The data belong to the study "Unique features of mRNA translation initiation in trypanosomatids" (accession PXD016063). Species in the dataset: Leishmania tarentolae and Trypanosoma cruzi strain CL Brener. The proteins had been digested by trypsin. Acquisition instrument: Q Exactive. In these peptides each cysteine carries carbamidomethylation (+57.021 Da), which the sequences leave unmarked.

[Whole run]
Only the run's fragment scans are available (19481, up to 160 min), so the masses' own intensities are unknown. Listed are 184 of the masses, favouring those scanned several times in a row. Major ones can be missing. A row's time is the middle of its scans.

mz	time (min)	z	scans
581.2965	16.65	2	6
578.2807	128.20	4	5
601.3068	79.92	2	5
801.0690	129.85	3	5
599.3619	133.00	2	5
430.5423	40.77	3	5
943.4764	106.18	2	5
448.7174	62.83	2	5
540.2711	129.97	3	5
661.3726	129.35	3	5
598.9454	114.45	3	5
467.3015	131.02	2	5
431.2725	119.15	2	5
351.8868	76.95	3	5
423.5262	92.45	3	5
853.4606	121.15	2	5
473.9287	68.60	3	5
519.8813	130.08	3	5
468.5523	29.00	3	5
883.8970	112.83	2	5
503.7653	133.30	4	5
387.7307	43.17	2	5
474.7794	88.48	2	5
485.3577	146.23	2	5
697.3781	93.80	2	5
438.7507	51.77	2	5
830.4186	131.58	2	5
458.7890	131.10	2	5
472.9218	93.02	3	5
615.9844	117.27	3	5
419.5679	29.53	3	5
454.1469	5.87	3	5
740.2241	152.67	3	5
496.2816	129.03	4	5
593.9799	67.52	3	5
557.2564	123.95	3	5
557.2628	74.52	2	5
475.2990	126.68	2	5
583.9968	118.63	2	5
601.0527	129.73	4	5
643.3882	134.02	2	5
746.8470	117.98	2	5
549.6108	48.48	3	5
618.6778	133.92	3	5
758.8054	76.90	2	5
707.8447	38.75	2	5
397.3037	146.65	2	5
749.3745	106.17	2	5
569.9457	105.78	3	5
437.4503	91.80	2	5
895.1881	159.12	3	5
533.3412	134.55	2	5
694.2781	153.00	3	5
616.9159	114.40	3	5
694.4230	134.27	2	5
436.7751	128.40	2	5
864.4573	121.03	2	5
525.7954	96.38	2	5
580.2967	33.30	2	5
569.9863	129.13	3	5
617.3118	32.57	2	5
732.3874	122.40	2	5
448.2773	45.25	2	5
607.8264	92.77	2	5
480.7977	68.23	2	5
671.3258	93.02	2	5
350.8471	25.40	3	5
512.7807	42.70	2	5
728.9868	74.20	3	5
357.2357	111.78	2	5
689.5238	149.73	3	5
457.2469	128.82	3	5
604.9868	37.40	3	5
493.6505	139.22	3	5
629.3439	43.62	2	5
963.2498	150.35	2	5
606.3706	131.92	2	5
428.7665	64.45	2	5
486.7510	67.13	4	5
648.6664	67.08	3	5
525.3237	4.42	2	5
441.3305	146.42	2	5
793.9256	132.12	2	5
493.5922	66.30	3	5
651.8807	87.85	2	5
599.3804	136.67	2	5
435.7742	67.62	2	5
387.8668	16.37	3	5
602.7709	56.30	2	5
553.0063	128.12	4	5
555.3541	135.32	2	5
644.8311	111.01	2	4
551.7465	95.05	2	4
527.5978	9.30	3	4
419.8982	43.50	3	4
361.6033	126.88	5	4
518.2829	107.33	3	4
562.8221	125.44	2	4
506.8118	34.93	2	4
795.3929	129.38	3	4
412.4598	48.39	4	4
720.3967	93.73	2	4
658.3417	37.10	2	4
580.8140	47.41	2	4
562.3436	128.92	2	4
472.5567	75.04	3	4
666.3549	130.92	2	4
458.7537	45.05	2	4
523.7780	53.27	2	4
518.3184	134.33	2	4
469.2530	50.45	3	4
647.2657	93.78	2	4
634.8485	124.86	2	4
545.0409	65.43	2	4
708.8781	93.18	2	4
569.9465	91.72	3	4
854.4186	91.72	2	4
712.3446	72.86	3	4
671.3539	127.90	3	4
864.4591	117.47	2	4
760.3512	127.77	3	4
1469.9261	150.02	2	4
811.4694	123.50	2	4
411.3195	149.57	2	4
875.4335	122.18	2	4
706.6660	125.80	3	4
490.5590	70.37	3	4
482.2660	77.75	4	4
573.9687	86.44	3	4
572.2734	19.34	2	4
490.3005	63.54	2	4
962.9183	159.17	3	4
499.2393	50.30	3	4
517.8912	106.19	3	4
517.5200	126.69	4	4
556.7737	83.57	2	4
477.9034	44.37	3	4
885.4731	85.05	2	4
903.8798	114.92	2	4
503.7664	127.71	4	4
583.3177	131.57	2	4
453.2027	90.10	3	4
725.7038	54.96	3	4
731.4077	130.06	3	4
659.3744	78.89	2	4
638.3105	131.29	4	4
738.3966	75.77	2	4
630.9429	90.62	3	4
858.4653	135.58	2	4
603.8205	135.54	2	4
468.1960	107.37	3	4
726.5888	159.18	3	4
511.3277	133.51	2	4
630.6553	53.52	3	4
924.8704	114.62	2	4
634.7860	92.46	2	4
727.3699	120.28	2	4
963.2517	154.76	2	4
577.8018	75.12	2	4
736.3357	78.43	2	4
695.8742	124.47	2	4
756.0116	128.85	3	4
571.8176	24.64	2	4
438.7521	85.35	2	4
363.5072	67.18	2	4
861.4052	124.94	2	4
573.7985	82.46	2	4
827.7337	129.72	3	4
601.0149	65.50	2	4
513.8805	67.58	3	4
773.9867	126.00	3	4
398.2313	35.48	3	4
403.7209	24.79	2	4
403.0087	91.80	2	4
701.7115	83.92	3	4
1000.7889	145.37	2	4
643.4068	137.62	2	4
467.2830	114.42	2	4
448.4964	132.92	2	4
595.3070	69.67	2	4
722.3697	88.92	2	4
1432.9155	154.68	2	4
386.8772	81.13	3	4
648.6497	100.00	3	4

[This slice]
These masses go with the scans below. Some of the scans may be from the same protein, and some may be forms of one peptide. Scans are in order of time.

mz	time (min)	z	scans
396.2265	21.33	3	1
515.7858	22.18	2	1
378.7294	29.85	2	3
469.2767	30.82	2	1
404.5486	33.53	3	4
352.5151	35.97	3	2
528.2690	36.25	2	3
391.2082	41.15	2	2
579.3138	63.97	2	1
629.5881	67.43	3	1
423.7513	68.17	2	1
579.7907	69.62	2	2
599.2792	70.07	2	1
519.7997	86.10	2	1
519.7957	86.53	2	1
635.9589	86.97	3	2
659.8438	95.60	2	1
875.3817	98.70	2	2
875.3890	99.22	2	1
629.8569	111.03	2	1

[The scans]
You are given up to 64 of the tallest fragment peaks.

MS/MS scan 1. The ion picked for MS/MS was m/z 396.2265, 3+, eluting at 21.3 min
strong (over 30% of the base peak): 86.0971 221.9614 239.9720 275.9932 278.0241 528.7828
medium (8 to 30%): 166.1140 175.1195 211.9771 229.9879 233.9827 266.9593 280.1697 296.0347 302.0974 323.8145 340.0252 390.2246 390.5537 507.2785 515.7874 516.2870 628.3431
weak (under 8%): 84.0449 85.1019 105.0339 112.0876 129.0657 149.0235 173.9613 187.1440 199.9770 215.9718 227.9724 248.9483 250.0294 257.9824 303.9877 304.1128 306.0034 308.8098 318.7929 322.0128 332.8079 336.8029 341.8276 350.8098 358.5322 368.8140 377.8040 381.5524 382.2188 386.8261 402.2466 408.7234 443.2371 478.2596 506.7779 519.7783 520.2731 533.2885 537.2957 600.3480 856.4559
Leading candidate: ITRQEVERR
Probability: 98%
Protein: Translation initiation factor, putative (Tc00.1047053503955.70, Q4DH88, Trypanosoma cruzi)
Peak annotations:
  84.0449 imm. E-H2O
  86.0971 imm. L/I
  112.0876 imm. R-NH3
  166.1140 y2 2+
  175.1195 y1
  187.1440 a2
  280.1697 y4 2+
  358.5322 y8 3+
  390.2246 prec-H2O 3+
  390.5537 prec-NH3 3+
  408.7234 y6 2+
  443.2371 y3-NH3
  478.2596 y7-NH3 2+
  506.7779 b8 2+
  528.7828 y8-NH3 2+
  537.2957 y8 2+
  600.3480 a5
  628.3431 b5
  856.4559 b7

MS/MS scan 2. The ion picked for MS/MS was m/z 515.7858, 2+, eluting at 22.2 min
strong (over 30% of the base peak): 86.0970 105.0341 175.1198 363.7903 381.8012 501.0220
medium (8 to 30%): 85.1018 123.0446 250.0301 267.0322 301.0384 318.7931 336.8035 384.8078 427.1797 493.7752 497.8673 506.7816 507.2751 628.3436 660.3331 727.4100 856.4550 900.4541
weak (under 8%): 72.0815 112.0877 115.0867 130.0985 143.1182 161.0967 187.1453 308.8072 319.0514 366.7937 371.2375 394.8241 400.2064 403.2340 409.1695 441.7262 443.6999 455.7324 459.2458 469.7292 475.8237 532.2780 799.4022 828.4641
Compared with scan 1, the neutral mass is about 156.10 Da lighter. Shared peaks include scan 1's b5, b7 and y1. Moved by the same mass, divided by the ion's charge: scan 1's y8 2+ to 459.2458 (y7 2+ here).
Leading candidate: ITRQEVER
Probability: 99%
Protein: Translation initiation factor, putative (Tc00.1047053503955.70, Q4DH88, Trypanosoma cruzi)
Peak annotations:
  72.0815 imm. V
  86.0970 imm. L/I
  112.0877 imm. R-NH3
  175.1198 y1
  187.1453 a2
  371.2375 b3
  400.2064 y6-NH3 2+
  403.2340 y3
  459.2458 y7 2+
  506.7816 prec-H2O 2+
  507.2751 prec-NH3 2+
  532.2780 y4
  628.3436 b5
  660.3331 y5
  727.4100 b6
  799.4022 y6-NH3
  828.4641 a7
  856.4550 b7
  900.4541 y7-NH3

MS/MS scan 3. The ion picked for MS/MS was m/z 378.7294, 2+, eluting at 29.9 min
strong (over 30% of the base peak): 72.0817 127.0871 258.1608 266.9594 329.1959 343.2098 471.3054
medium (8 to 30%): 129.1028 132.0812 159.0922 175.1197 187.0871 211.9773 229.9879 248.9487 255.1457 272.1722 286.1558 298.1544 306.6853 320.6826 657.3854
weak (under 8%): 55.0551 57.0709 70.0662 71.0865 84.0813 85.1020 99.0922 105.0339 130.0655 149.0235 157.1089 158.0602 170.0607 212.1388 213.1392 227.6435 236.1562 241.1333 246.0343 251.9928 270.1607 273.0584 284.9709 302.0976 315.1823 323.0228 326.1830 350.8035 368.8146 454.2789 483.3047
Leading candidate: unknown

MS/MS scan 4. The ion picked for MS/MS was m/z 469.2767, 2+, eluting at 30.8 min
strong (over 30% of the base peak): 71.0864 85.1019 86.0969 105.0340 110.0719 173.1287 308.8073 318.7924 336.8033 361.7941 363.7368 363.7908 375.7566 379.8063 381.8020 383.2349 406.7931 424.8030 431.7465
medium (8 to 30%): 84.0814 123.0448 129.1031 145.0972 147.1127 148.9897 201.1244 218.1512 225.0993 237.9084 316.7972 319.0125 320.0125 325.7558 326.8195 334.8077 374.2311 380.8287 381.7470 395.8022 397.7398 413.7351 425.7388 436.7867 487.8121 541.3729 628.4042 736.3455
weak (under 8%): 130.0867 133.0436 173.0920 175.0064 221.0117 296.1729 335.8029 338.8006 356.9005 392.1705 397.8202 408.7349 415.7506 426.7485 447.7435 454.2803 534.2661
Leading candidate: TAHSPLLAK
Probability: 99%
Protein: ATP-dependent DEAD/H RNA helicase, putative (Tc00.1047053505171.70, Q4D904, Trypanosoma cruzi)
Peak annotations:
  84.0814 imm. K-NH3
  86.0969 imm. L/I
  110.0719 imm. H
  129.1031 y1-H2O
  130.0867 y1-NH3
  145.0972 a2
  147.1127 y1
  173.0920 b2
  201.1244 y2-NH3
  218.1512 y2
  374.2311 y7-H2O 2+
  383.2349 y7 2+
  541.3729 y5
  628.4042 y6

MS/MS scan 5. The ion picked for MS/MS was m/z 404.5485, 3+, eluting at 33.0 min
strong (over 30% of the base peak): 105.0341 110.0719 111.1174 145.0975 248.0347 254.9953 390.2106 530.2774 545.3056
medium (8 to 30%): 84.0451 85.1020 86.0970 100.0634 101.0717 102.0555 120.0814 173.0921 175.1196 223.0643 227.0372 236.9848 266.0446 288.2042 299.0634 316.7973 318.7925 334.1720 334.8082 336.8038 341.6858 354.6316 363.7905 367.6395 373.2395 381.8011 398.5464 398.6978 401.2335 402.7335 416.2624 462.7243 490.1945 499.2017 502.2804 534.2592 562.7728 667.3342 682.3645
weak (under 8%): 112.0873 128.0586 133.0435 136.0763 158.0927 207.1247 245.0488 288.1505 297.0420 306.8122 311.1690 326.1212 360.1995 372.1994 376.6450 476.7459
Leading candidate: RMIEHEQLR
Probability: 99%
Protein: Translation initiation factor, putative (Tc00.1047053503955.70, Q4DH88, Trypanosoma cruzi)
Peak annotations:
  84.0451 imm. E-H2O
  86.0970 imm. L/I
  101.0717 imm. Q
  102.0555 imm. E
  110.0719 imm. H
  112.0873 imm. R-NH3
  158.0927 y1-NH3
  175.1196 y1
  288.1505 b2
  288.2042 y2
  334.1720 b5 2+
  341.6858 y5 2+
  373.2395 a3
  398.5464 prec-H2O 3+
  398.6978 b6 2+
  401.2335 b3
  416.2624 y3
  462.7243 b7 2+
  502.2804 a4
  530.2774 b4
  545.3056 y4
  667.3342 b5
  682.3645 y5

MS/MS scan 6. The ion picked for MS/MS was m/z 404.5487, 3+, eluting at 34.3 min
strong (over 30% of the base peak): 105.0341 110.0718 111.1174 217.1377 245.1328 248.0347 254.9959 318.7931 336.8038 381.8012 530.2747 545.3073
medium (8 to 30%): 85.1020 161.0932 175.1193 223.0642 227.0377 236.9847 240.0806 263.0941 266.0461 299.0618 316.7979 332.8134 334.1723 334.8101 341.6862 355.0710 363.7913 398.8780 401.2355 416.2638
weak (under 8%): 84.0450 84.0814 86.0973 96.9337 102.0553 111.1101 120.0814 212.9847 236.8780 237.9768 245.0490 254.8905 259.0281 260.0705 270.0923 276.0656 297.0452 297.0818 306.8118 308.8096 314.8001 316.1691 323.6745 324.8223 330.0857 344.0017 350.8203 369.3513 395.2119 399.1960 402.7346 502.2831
Same precursor as scan 5. Shared peaks include that scan's b3, b4, b5 2+, y1, y3, y4 and y5 2+.
Leading candidate: RMIEHEQLR
Probability: 98%
Protein: Translation initiation factor, putative (Tc00.1047053503955.70, Q4DH88, Trypanosoma cruzi)
Peak annotations:
  84.0450 imm. E-H2O
  86.0973 imm. L/I
  102.0553 imm. E
  110.0718 imm. H
  175.1193 y1
  334.1723 b5 2+
  341.6862 y5 2+
  398.8780 prec-NH3 3+
  401.2355 b3
  416.2638 y3
  502.2831 a4
  530.2747 b4
  545.3073 y4

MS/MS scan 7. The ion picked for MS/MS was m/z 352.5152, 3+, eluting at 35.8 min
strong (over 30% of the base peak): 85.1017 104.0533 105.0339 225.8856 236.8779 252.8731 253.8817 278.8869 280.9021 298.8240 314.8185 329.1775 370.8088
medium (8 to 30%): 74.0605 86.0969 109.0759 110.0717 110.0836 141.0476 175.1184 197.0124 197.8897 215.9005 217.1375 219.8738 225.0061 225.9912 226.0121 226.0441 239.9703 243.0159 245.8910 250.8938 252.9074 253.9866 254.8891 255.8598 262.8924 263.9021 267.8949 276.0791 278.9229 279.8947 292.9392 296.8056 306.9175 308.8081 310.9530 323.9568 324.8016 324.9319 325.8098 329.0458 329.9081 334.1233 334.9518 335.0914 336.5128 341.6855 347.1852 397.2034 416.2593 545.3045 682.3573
Relative to scan 5, the neutral mass is about 156.10 Da lighter. Recurring here: that scan's y1, y3, y4, y5 and y5 2+.
Leading candidate: MIEHEQLR
Probability: 90%
Protein: Translation initiation factor, putative (Tc00.1047053503955.70, Q4DH88, Trypanosoma cruzi)
Peak annotations:
  86.0969 imm. L/I
  104.0533 imm. M
  110.0717 imm. H
  175.1184 y1
  217.1375 a2
  341.6855 y5 2+
  397.2034 y6-H2O 2+
  416.2593 y3
  545.3045 y4
  682.3573 y5

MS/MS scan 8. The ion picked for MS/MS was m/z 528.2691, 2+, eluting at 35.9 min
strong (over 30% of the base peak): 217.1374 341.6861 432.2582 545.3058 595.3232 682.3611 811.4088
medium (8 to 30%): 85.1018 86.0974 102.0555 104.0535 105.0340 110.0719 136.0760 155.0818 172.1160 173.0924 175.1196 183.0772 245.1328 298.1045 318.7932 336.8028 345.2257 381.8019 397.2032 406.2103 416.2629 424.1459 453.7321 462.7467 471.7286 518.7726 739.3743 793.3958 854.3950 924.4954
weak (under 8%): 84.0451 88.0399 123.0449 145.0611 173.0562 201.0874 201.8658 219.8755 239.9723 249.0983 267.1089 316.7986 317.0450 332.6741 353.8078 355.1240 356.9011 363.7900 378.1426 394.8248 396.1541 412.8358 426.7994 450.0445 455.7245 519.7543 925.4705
Same neutral mass as scan 7, at another charge and at about the same time. Shared peaks include scan 7's y1, y3, y4, y5 and y5 2+.
Leading candidate: MIEHEQLR
Probability: 99%
Protein: Translation initiation factor, putative (Tc00.1047053503955.70, Q4DH88, Trypanosoma cruzi)
Peak annotations:
  84.0451 imm. E-H2O
  86.0974 imm. L/I
  102.0555 imm. E
  104.0535 imm. M
  110.0719 imm. H
  175.1196 y1
  217.1374 a2
  245.1328 b2
  249.0983 int. EH-H2O
  267.1089 int. EH
  341.6861 y5 2+
  378.1426 int. EHE-H2O
  396.1541 int. EHE
  397.2032 y6-H2O 2+
  406.2103 y6 2+
  416.2629 y3
  462.7467 y7 2+
  519.7543 prec-NH3 2+
  545.3058 y4
  682.3611 y5
  793.3958 y6-H2O
  811.4088 y6
  924.4954 y7
Likely interfering peptide: EADGSYSAVR, 2+, precursor 527.74. Ions: b2 201.0874, y3 345.2257, y4 432.2582, y5 595.3232, y7 739.3743

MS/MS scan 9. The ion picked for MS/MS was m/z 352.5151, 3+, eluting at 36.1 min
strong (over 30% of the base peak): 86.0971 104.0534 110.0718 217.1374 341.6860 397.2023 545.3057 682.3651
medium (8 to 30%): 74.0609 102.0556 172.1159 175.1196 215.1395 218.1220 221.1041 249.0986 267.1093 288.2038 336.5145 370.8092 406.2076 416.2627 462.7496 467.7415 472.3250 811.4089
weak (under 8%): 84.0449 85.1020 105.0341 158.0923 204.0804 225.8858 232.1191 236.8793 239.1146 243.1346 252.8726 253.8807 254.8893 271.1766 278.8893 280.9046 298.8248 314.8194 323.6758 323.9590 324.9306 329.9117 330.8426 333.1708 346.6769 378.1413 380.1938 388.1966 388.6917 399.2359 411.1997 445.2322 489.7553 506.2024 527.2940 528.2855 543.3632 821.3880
The same neutral mass as scan 8, at another charge and at about the same time. The peaks in common include that scan's y1, y3, y4, y5, y5 2+, y6, y6 2+ and y7 2+.
Leading candidate: MIEHEQLR
Probability: 99%
Protein: Translation initiation factor, putative (Tc00.1047053503955.70, Q4DH88, Trypanosoma cruzi)
Peak annotations:
  84.0449 imm. E-H2O
  86.0971 imm. L/I
  102.0556 imm. E
  104.0534 imm. M
  110.0718 imm. H
  158.0923 y1-NH3
  175.1196 y1
  215.1395 int. IE-CO
  217.1374 a2
  239.1146 int. EH-CO
  243.1346 int. IE
  249.0986 int. EH-H2O
  267.1093 int. EH
  271.1766 y2-NH3
  288.2038 y2
  333.1708 y5-NH3 2+
  341.6860 y5 2+
  380.1938 int. IEH
  397.2023 y6-H2O 2+
  399.2359 y3-NH3
  406.2076 y6 2+
  416.2627 y3
  462.7496 y7 2+
  527.2940 y4-H2O
  545.3057 y4
  682.3651 y5
  811.4089 y6

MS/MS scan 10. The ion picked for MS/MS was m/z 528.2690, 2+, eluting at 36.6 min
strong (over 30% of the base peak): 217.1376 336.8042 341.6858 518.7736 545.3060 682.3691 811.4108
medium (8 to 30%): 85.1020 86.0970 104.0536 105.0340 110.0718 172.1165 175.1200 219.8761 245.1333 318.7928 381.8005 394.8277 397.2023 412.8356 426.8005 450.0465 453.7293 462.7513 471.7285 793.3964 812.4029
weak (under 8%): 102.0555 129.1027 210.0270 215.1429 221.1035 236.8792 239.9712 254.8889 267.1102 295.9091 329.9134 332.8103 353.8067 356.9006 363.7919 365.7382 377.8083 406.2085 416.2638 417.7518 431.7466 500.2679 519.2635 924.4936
Same neutral mass as scan 9, in a different charge state and at about the same time. Shared peaks include that scan's y1, y3, y4, y5, y5 2+, y6, y6 2+ and y7 2+.
Leading candidate: MIEHEQLR
Probability: 99%
Protein: Translation initiation factor, putative (Tc00.1047053503955.70, Q4DH88, Trypanosoma cruzi)
Peak annotations:
  86.0970 imm. L/I
  102.0555 imm. E
  104.0536 imm. M
  110.0718 imm. H
  175.1200 y1
  217.1376 a2
  245.1333 b2
  267.1102 int. EH
  341.6858 y5 2+
  397.2023 y6-H2O 2+
  406.2085 y6 2+
  416.2638 y3
  462.7513 y7 2+
  519.2635 prec-H2O 2+
  545.3060 y4
  682.3691 y5
  793.3964 y6-H2O
  811.4108 y6
  924.4936 y7

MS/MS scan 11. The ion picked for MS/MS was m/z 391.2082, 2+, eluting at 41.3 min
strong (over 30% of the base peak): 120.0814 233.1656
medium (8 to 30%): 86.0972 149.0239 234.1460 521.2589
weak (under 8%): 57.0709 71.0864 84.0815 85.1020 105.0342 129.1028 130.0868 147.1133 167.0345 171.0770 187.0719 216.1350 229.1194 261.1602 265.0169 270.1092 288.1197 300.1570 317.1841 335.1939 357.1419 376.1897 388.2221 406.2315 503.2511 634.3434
Leading candidate: FLDATSK
Probability: 98%
Protein: Translation initiation factor, putative (Tc00.1047053503955.70, Q4DH88, Trypanosoma cruzi)
Peak annotations:
  84.0815 imm. K-NH3
  86.0972 imm. L/I
  120.0814 imm. F
  129.1028 y1-H2O
  130.0868 y1-NH3
  147.1133 y1
  187.0719 int. DA
  216.1350 y2-H2O
  229.1194 int. LD
  233.1656 a2
  234.1460 y2
  261.1602 b2
  270.1092 int. DAT-H2O
  288.1197 int. DAT
  300.1570 int. LDA
  317.1841 y3-H2O
  335.1939 y3
  376.1897 b3
  388.2221 y4-H2O
  406.2315 y4
  503.2511 y5-H2O
  521.2589 y5
  634.3434 y6

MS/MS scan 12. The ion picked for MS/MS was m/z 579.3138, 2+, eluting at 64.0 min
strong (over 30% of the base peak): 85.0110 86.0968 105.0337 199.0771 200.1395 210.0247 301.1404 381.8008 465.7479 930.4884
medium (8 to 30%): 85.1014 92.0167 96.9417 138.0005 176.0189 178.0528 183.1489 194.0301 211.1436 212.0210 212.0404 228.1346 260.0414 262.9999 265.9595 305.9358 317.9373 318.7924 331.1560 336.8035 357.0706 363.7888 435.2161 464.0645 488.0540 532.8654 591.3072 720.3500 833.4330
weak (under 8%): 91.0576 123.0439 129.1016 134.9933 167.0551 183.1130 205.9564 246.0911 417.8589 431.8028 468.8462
Leading candidate: NIPLEGVSNSK
Probability: 99%
Protein: ATP-dependent DEAD/H RNA helicase, putative (Tc00.1047053505171.70, Q4D904, Trypanosoma cruzi)
Peak annotations:
  86.0968 imm. L/I
  129.1016 y1-H2O
  200.1395 a2
  228.1346 b2
  331.1560 y3-NH3
  435.2161 y4
  465.7479 y9 2+
  591.3072 y6
  720.3500 y7
  833.4330 y8
  930.4884 y9

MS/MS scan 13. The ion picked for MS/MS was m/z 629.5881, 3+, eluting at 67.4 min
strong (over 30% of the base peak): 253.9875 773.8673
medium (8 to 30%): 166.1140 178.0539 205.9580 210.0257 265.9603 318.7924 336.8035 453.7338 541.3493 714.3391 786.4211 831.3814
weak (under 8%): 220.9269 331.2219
Leading candidate: unassigned

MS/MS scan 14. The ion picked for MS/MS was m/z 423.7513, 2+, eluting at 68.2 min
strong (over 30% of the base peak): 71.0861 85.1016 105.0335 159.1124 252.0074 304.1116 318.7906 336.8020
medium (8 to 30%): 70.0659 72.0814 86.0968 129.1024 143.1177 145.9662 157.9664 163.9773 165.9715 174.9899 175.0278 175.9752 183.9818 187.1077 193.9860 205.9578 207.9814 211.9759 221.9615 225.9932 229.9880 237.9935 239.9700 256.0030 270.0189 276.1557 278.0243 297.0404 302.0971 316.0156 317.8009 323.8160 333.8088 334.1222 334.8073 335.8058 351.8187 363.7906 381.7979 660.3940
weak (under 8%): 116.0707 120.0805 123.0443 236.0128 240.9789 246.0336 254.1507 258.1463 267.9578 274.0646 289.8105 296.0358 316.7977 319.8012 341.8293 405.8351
Leading candidate: SVASLIEK
Probability: 85%
Alternatives: none of these (confidence 15%)
Protein: Uncharacterized protein (Tc00.1047053511803.50, Q4D014, Trypanosoma cruzi)
Peak annotations:
  72.0814 imm. V
  86.0968 imm. L/I
  129.1024 y1-H2O
  159.1124 a2
  187.1077 b2
  258.1463 b3
  276.1557 y2
  660.3940 y6

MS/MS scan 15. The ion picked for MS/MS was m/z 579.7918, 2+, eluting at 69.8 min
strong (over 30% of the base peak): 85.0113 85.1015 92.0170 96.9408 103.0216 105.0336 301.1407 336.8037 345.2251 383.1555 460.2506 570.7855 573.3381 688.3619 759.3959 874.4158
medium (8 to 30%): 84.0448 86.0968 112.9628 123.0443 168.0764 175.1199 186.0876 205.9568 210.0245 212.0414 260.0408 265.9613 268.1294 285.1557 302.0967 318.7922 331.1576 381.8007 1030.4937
Leading candidate: QGVEKTPDER
Probability: 30%
Alternatives: none of these (confidence 70%)
Protein: Ubiquitin fusion degradation protein, putative (Tc00.1047053504167.40, Q4CSB8, Trypanosoma cruzi), if the peptide is right
Peak annotations:
  84.0448 imm. E-H2O
  168.0764 b2-H2O
  175.1199 y1
  186.0876 b2
  268.1294 b3-NH3
  285.1557 b3
  570.7855 prec-H2O 2+
  874.4158 y7

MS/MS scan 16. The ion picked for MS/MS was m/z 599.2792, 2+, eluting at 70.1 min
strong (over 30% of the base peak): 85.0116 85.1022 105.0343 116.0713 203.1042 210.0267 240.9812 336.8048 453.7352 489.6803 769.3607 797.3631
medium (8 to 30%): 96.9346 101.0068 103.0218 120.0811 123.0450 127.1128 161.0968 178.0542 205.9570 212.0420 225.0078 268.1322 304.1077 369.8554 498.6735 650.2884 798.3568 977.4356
Leading candidate: YRDGSAFPTSP
Probability: 90%
Protein: Uncharacterized protein (Tc00.1047053511803.50, Q4D014, Trypanosoma cruzi)
Peak annotations:
  116.0713 y1
  120.0811 imm. F
  203.1042 y2
  650.2884 b6
  769.3607 a7
  797.3631 b7
  977.4356 b9-H2O

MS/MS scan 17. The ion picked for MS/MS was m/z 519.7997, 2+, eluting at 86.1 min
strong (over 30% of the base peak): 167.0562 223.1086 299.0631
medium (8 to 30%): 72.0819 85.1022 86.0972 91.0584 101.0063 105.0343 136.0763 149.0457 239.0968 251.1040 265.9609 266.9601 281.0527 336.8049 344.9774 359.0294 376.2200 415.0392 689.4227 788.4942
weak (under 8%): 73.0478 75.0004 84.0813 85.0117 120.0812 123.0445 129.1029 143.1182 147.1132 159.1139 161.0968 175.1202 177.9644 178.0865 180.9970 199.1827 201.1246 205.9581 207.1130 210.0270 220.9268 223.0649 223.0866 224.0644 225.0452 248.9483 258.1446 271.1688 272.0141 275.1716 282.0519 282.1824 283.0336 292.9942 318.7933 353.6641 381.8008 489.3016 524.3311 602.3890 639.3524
Leading candidate: SYVSLITQK
Probability: 90%
Protein: ATP-dependent DEAD/H RNA helicase, putative (Tc00.1047053505171.70, Q4D904, Trypanosoma cruzi)
Peak annotations:
  72.0819 imm. V
  84.0813 imm. K-NH3
  86.0972 imm. L/I
  129.1029 y1-H2O
  136.0763 imm. Y
  147.1132 y1
  223.1086 a2
  251.1040 b2
  258.1446 y2-NH3
  275.1716 y2
  376.2200 y3
  489.3016 y4
  602.3890 y5
  689.4227 y6
  788.4942 y7

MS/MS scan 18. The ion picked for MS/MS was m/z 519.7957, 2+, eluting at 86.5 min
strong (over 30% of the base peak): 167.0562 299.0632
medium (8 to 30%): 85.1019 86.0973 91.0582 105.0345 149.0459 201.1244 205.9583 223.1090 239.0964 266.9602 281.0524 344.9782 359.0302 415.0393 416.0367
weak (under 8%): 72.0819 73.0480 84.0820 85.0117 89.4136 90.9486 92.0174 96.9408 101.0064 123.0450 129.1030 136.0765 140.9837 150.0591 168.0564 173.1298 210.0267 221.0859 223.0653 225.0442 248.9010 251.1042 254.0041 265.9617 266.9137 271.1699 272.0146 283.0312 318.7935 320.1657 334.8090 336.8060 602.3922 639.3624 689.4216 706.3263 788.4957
The same precursor as scan 17 and at about the same time. The peaks in common include that scan's b2, y5, y6 and y7.
Leading candidate: SYVSLITQK
Probability: 90%
Protein: ATP-dependent DEAD/H RNA helicase, putative (Tc00.1047053505171.70, Q4D904, Trypanosoma cruzi)
Peak annotations:
  72.0819 imm. V
  84.0820 imm. K-NH3
  86.0973 imm. L/I
  129.1030 y1-H2O
  136.0765 imm. Y
  223.1090 a2
  251.1042 b2
  602.3922 y5
  689.4216 y6
  788.4957 y7

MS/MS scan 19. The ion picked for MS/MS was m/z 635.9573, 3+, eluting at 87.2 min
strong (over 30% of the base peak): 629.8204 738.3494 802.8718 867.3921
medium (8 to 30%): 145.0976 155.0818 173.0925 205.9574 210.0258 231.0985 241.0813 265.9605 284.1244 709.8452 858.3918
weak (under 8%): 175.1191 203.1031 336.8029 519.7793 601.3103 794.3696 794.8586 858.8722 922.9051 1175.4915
Leading candidate: ATEEGCGYNYSVMLRR
Probability: 99%
Protein: Translation initiation factor, putative (Tc00.1047053503955.70, Q4DH88, Trypanosoma cruzi)
Peak annotations:
  145.0976 a2
  155.0818 b2-H2O
  173.0925 b2
  175.1191 y1
  203.1031 int. TE-CO
  231.0985 int. TE
  284.1244 b3-H2O
  519.7793 y8 2+
  601.3103 y9 2+
  629.8204 y10 2+
  709.8452 y11 2+
  738.3494 y12 2+
  802.8718 y13 2+
  858.3918 y14-H2O 2+
  858.8722 y14-NH3 2+
  867.3921 y14 2+

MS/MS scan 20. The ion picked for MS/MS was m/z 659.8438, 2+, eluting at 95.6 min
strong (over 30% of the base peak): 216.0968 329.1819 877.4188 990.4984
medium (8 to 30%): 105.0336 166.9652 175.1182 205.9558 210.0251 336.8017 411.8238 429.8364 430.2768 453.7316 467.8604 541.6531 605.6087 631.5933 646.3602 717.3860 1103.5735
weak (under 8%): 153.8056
Leading candidate: TNILCATDLAAR
Probability: 99%
Protein: ATP-dependent DEAD/H RNA helicase, putative (Tc00.1047053505171.70, Q4D904, Trypanosoma cruzi)
Peak annotations:
  175.1182 y1
  216.0968 b2
  329.1819 b3
  430.2768 y4
  646.3602 y6
  717.3860 y7
  877.4188 y8
  990.4984 y9
  1103.5735 y10

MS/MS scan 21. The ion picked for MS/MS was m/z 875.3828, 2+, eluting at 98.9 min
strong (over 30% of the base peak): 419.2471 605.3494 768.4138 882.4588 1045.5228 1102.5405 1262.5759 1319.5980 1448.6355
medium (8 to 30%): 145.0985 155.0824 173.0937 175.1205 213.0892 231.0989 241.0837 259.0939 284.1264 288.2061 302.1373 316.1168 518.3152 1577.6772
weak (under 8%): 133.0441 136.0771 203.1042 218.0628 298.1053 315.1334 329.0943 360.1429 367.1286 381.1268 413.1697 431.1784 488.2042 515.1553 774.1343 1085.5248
Leading candidate: ATEEGCGYNYSVMLR
Probability: 99%
Protein: Translation initiation factor, putative (Tc00.1047053503955.70, Q4DH88, Trypanosoma cruzi)
Peak annotations:
  133.0441 imm. C(cam)
  136.0771 imm. Y
  145.0985 a2
  155.0824 b2-H2O
  173.0937 b2
  175.1205 y1
  203.1042 int. TE-CO
  213.0892 int. TE-H2O
  218.0628 int. GC
  231.0989 int. TE
  241.0837 int. EE-H2O
  259.0939 int. EE
  284.1264 b3-H2O
  288.2061 y2
  298.1053 int. EEG-H2O
  302.1373 b3
  316.1168 int. EEG
  360.1429 int. TEE
  381.1268 int. CGY
  413.1697 b4-H2O
  419.2471 y3
  431.1784 b4
  488.2042 b5
  518.3152 y4
  605.3494 y5
  768.4138 y6
  882.4588 y7
  1045.5228 y8
  1085.5248 y9-NH3
  1102.5405 y9
  1262.5759 y10
  1319.5980 y11
  1448.6355 y12
  1577.6772 y13

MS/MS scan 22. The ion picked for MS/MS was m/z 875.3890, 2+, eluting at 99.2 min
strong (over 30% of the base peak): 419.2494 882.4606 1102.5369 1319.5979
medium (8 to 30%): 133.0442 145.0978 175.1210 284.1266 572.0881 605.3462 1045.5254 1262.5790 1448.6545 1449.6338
The same precursor as scan 21 and at about the same time. Shared peaks include that scan's y3, y5, y7, y8, y9, y10, y11 and y12.
Leading candidate: ATEEGCGYNYSVMLR
Probability: 99%
Protein: Translation initiation factor, putative (Tc00.1047053503955.70, Q4DH88, Trypanosoma cruzi)
Peak annotations:
  133.0442 imm. C(cam)
  145.0978 a2
  175.1210 y1
  284.1266 b3-H2O
  419.2494 y3
  605.3462 y5
  882.4606 y7
  1045.5254 y8
  1102.5369 y9
  1262.5790 y10
  1319.5979 y11
  1448.6545 y12

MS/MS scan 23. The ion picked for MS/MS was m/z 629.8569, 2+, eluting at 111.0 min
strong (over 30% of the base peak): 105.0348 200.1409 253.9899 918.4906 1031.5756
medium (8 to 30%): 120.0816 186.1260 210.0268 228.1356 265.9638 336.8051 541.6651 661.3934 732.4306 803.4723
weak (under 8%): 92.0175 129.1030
Leading candidate: NLLDAATLAASAK
Probability: 90%
Protein: Uncharacterized protein (Tc00.1047053504003.40, Q4D1L7, Trypanosoma cruzi)
Peak annotations:
  129.1030 y1-H2O
  200.1409 a2
  228.1356 b2
  661.3934 y7
  732.4306 y8
  803.4723 y9
  918.4906 y10
  1031.5756 y11

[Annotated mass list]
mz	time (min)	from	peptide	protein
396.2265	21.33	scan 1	ITRQEVERR	Translation initiation factor, putative (Q4DH88)
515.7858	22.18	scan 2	ITRQEVER	Translation initiation factor, putative (Q4DH88)
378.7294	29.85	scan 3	unknown	-
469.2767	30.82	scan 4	TAHSPLLAK	ATP-dependent DEAD/H RNA helicase, putative (Q4D904)
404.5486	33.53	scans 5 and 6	RMIEHEQLR	Translation initiation factor, putative (Q4DH88)
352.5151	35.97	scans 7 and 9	MIEHEQLR	Translation initiation factor, putative (Q4DH88)
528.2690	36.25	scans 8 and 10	MIEHEQLR	Translation initiation factor, putative (Q4DH88)
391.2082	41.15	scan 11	FLDATSK	Translation initiation factor, putative (Q4DH88)
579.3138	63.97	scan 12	NIPLEGVSNSK	ATP-dependent DEAD/H RNA helicase, putative (Q4D904)
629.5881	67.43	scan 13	unknown	-
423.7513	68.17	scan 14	SVASLIEK	Uncharacterized protein (Q4D014)
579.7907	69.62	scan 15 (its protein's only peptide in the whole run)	QGVEKTPDER (only a guess)	Ubiquitin fusion degradation protein, putative (Q4CSB8), if the peptide is right (rests on one peptide)
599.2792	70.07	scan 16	YRDGSAFPTSP	Uncharacterized protein (Q4D014)
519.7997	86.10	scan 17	SYVSLITQK	ATP-dependent DEAD/H RNA helicase, putative (Q4D904)
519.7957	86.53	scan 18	SYVSLITQK	ATP-dependent DEAD/H RNA helicase, putative (Q4D904)
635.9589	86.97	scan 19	ATEEGCGYNYSVMLRR	Translation initiation factor, putative (Q4DH88)
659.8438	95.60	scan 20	TNILCATDLAAR	ATP-dependent DEAD/H RNA helicase, putative (Q4D904)
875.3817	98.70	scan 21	ATEEGCGYNYSVMLR	Translation initiation factor, putative (Q4DH88)
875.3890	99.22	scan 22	ATEEGCGYNYSVMLR	Translation initiation factor, putative (Q4DH88)
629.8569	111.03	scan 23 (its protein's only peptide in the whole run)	NLLDAATLAASAK	Uncharacterized protein (Q4D1L7) (rests on one peptide)

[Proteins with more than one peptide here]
- Scans 1, 2, 5, 6, 7, 8, 9, 10, 11, 19, 21 and 22: 7 peptides of Translation initiation factor, putative (Tc00.1047053503955.70, Q4DH88, Trypanosoma cruzi). These scans cover residues 127-143, 155-161 and 175-190 of its 343 residues.
- Scans 4, 12, 17, 18 and 20: 4 peptides of ATP-dependent DEAD/H RNA helicase, putative (Tc00.1047053505171.70, Q4D904, Trypanosoma cruzi). These scans cover residues 143-151, 611-622, 681-691 and 713-721 of its 830 residues.
- Scans 14 and 16: 2 peptides of Uncharacterized protein (Tc00.1047053511803.50, Q4D014, Trypanosoma cruzi). These scans cover residues 83-90 and 267-277 of its 277 residues.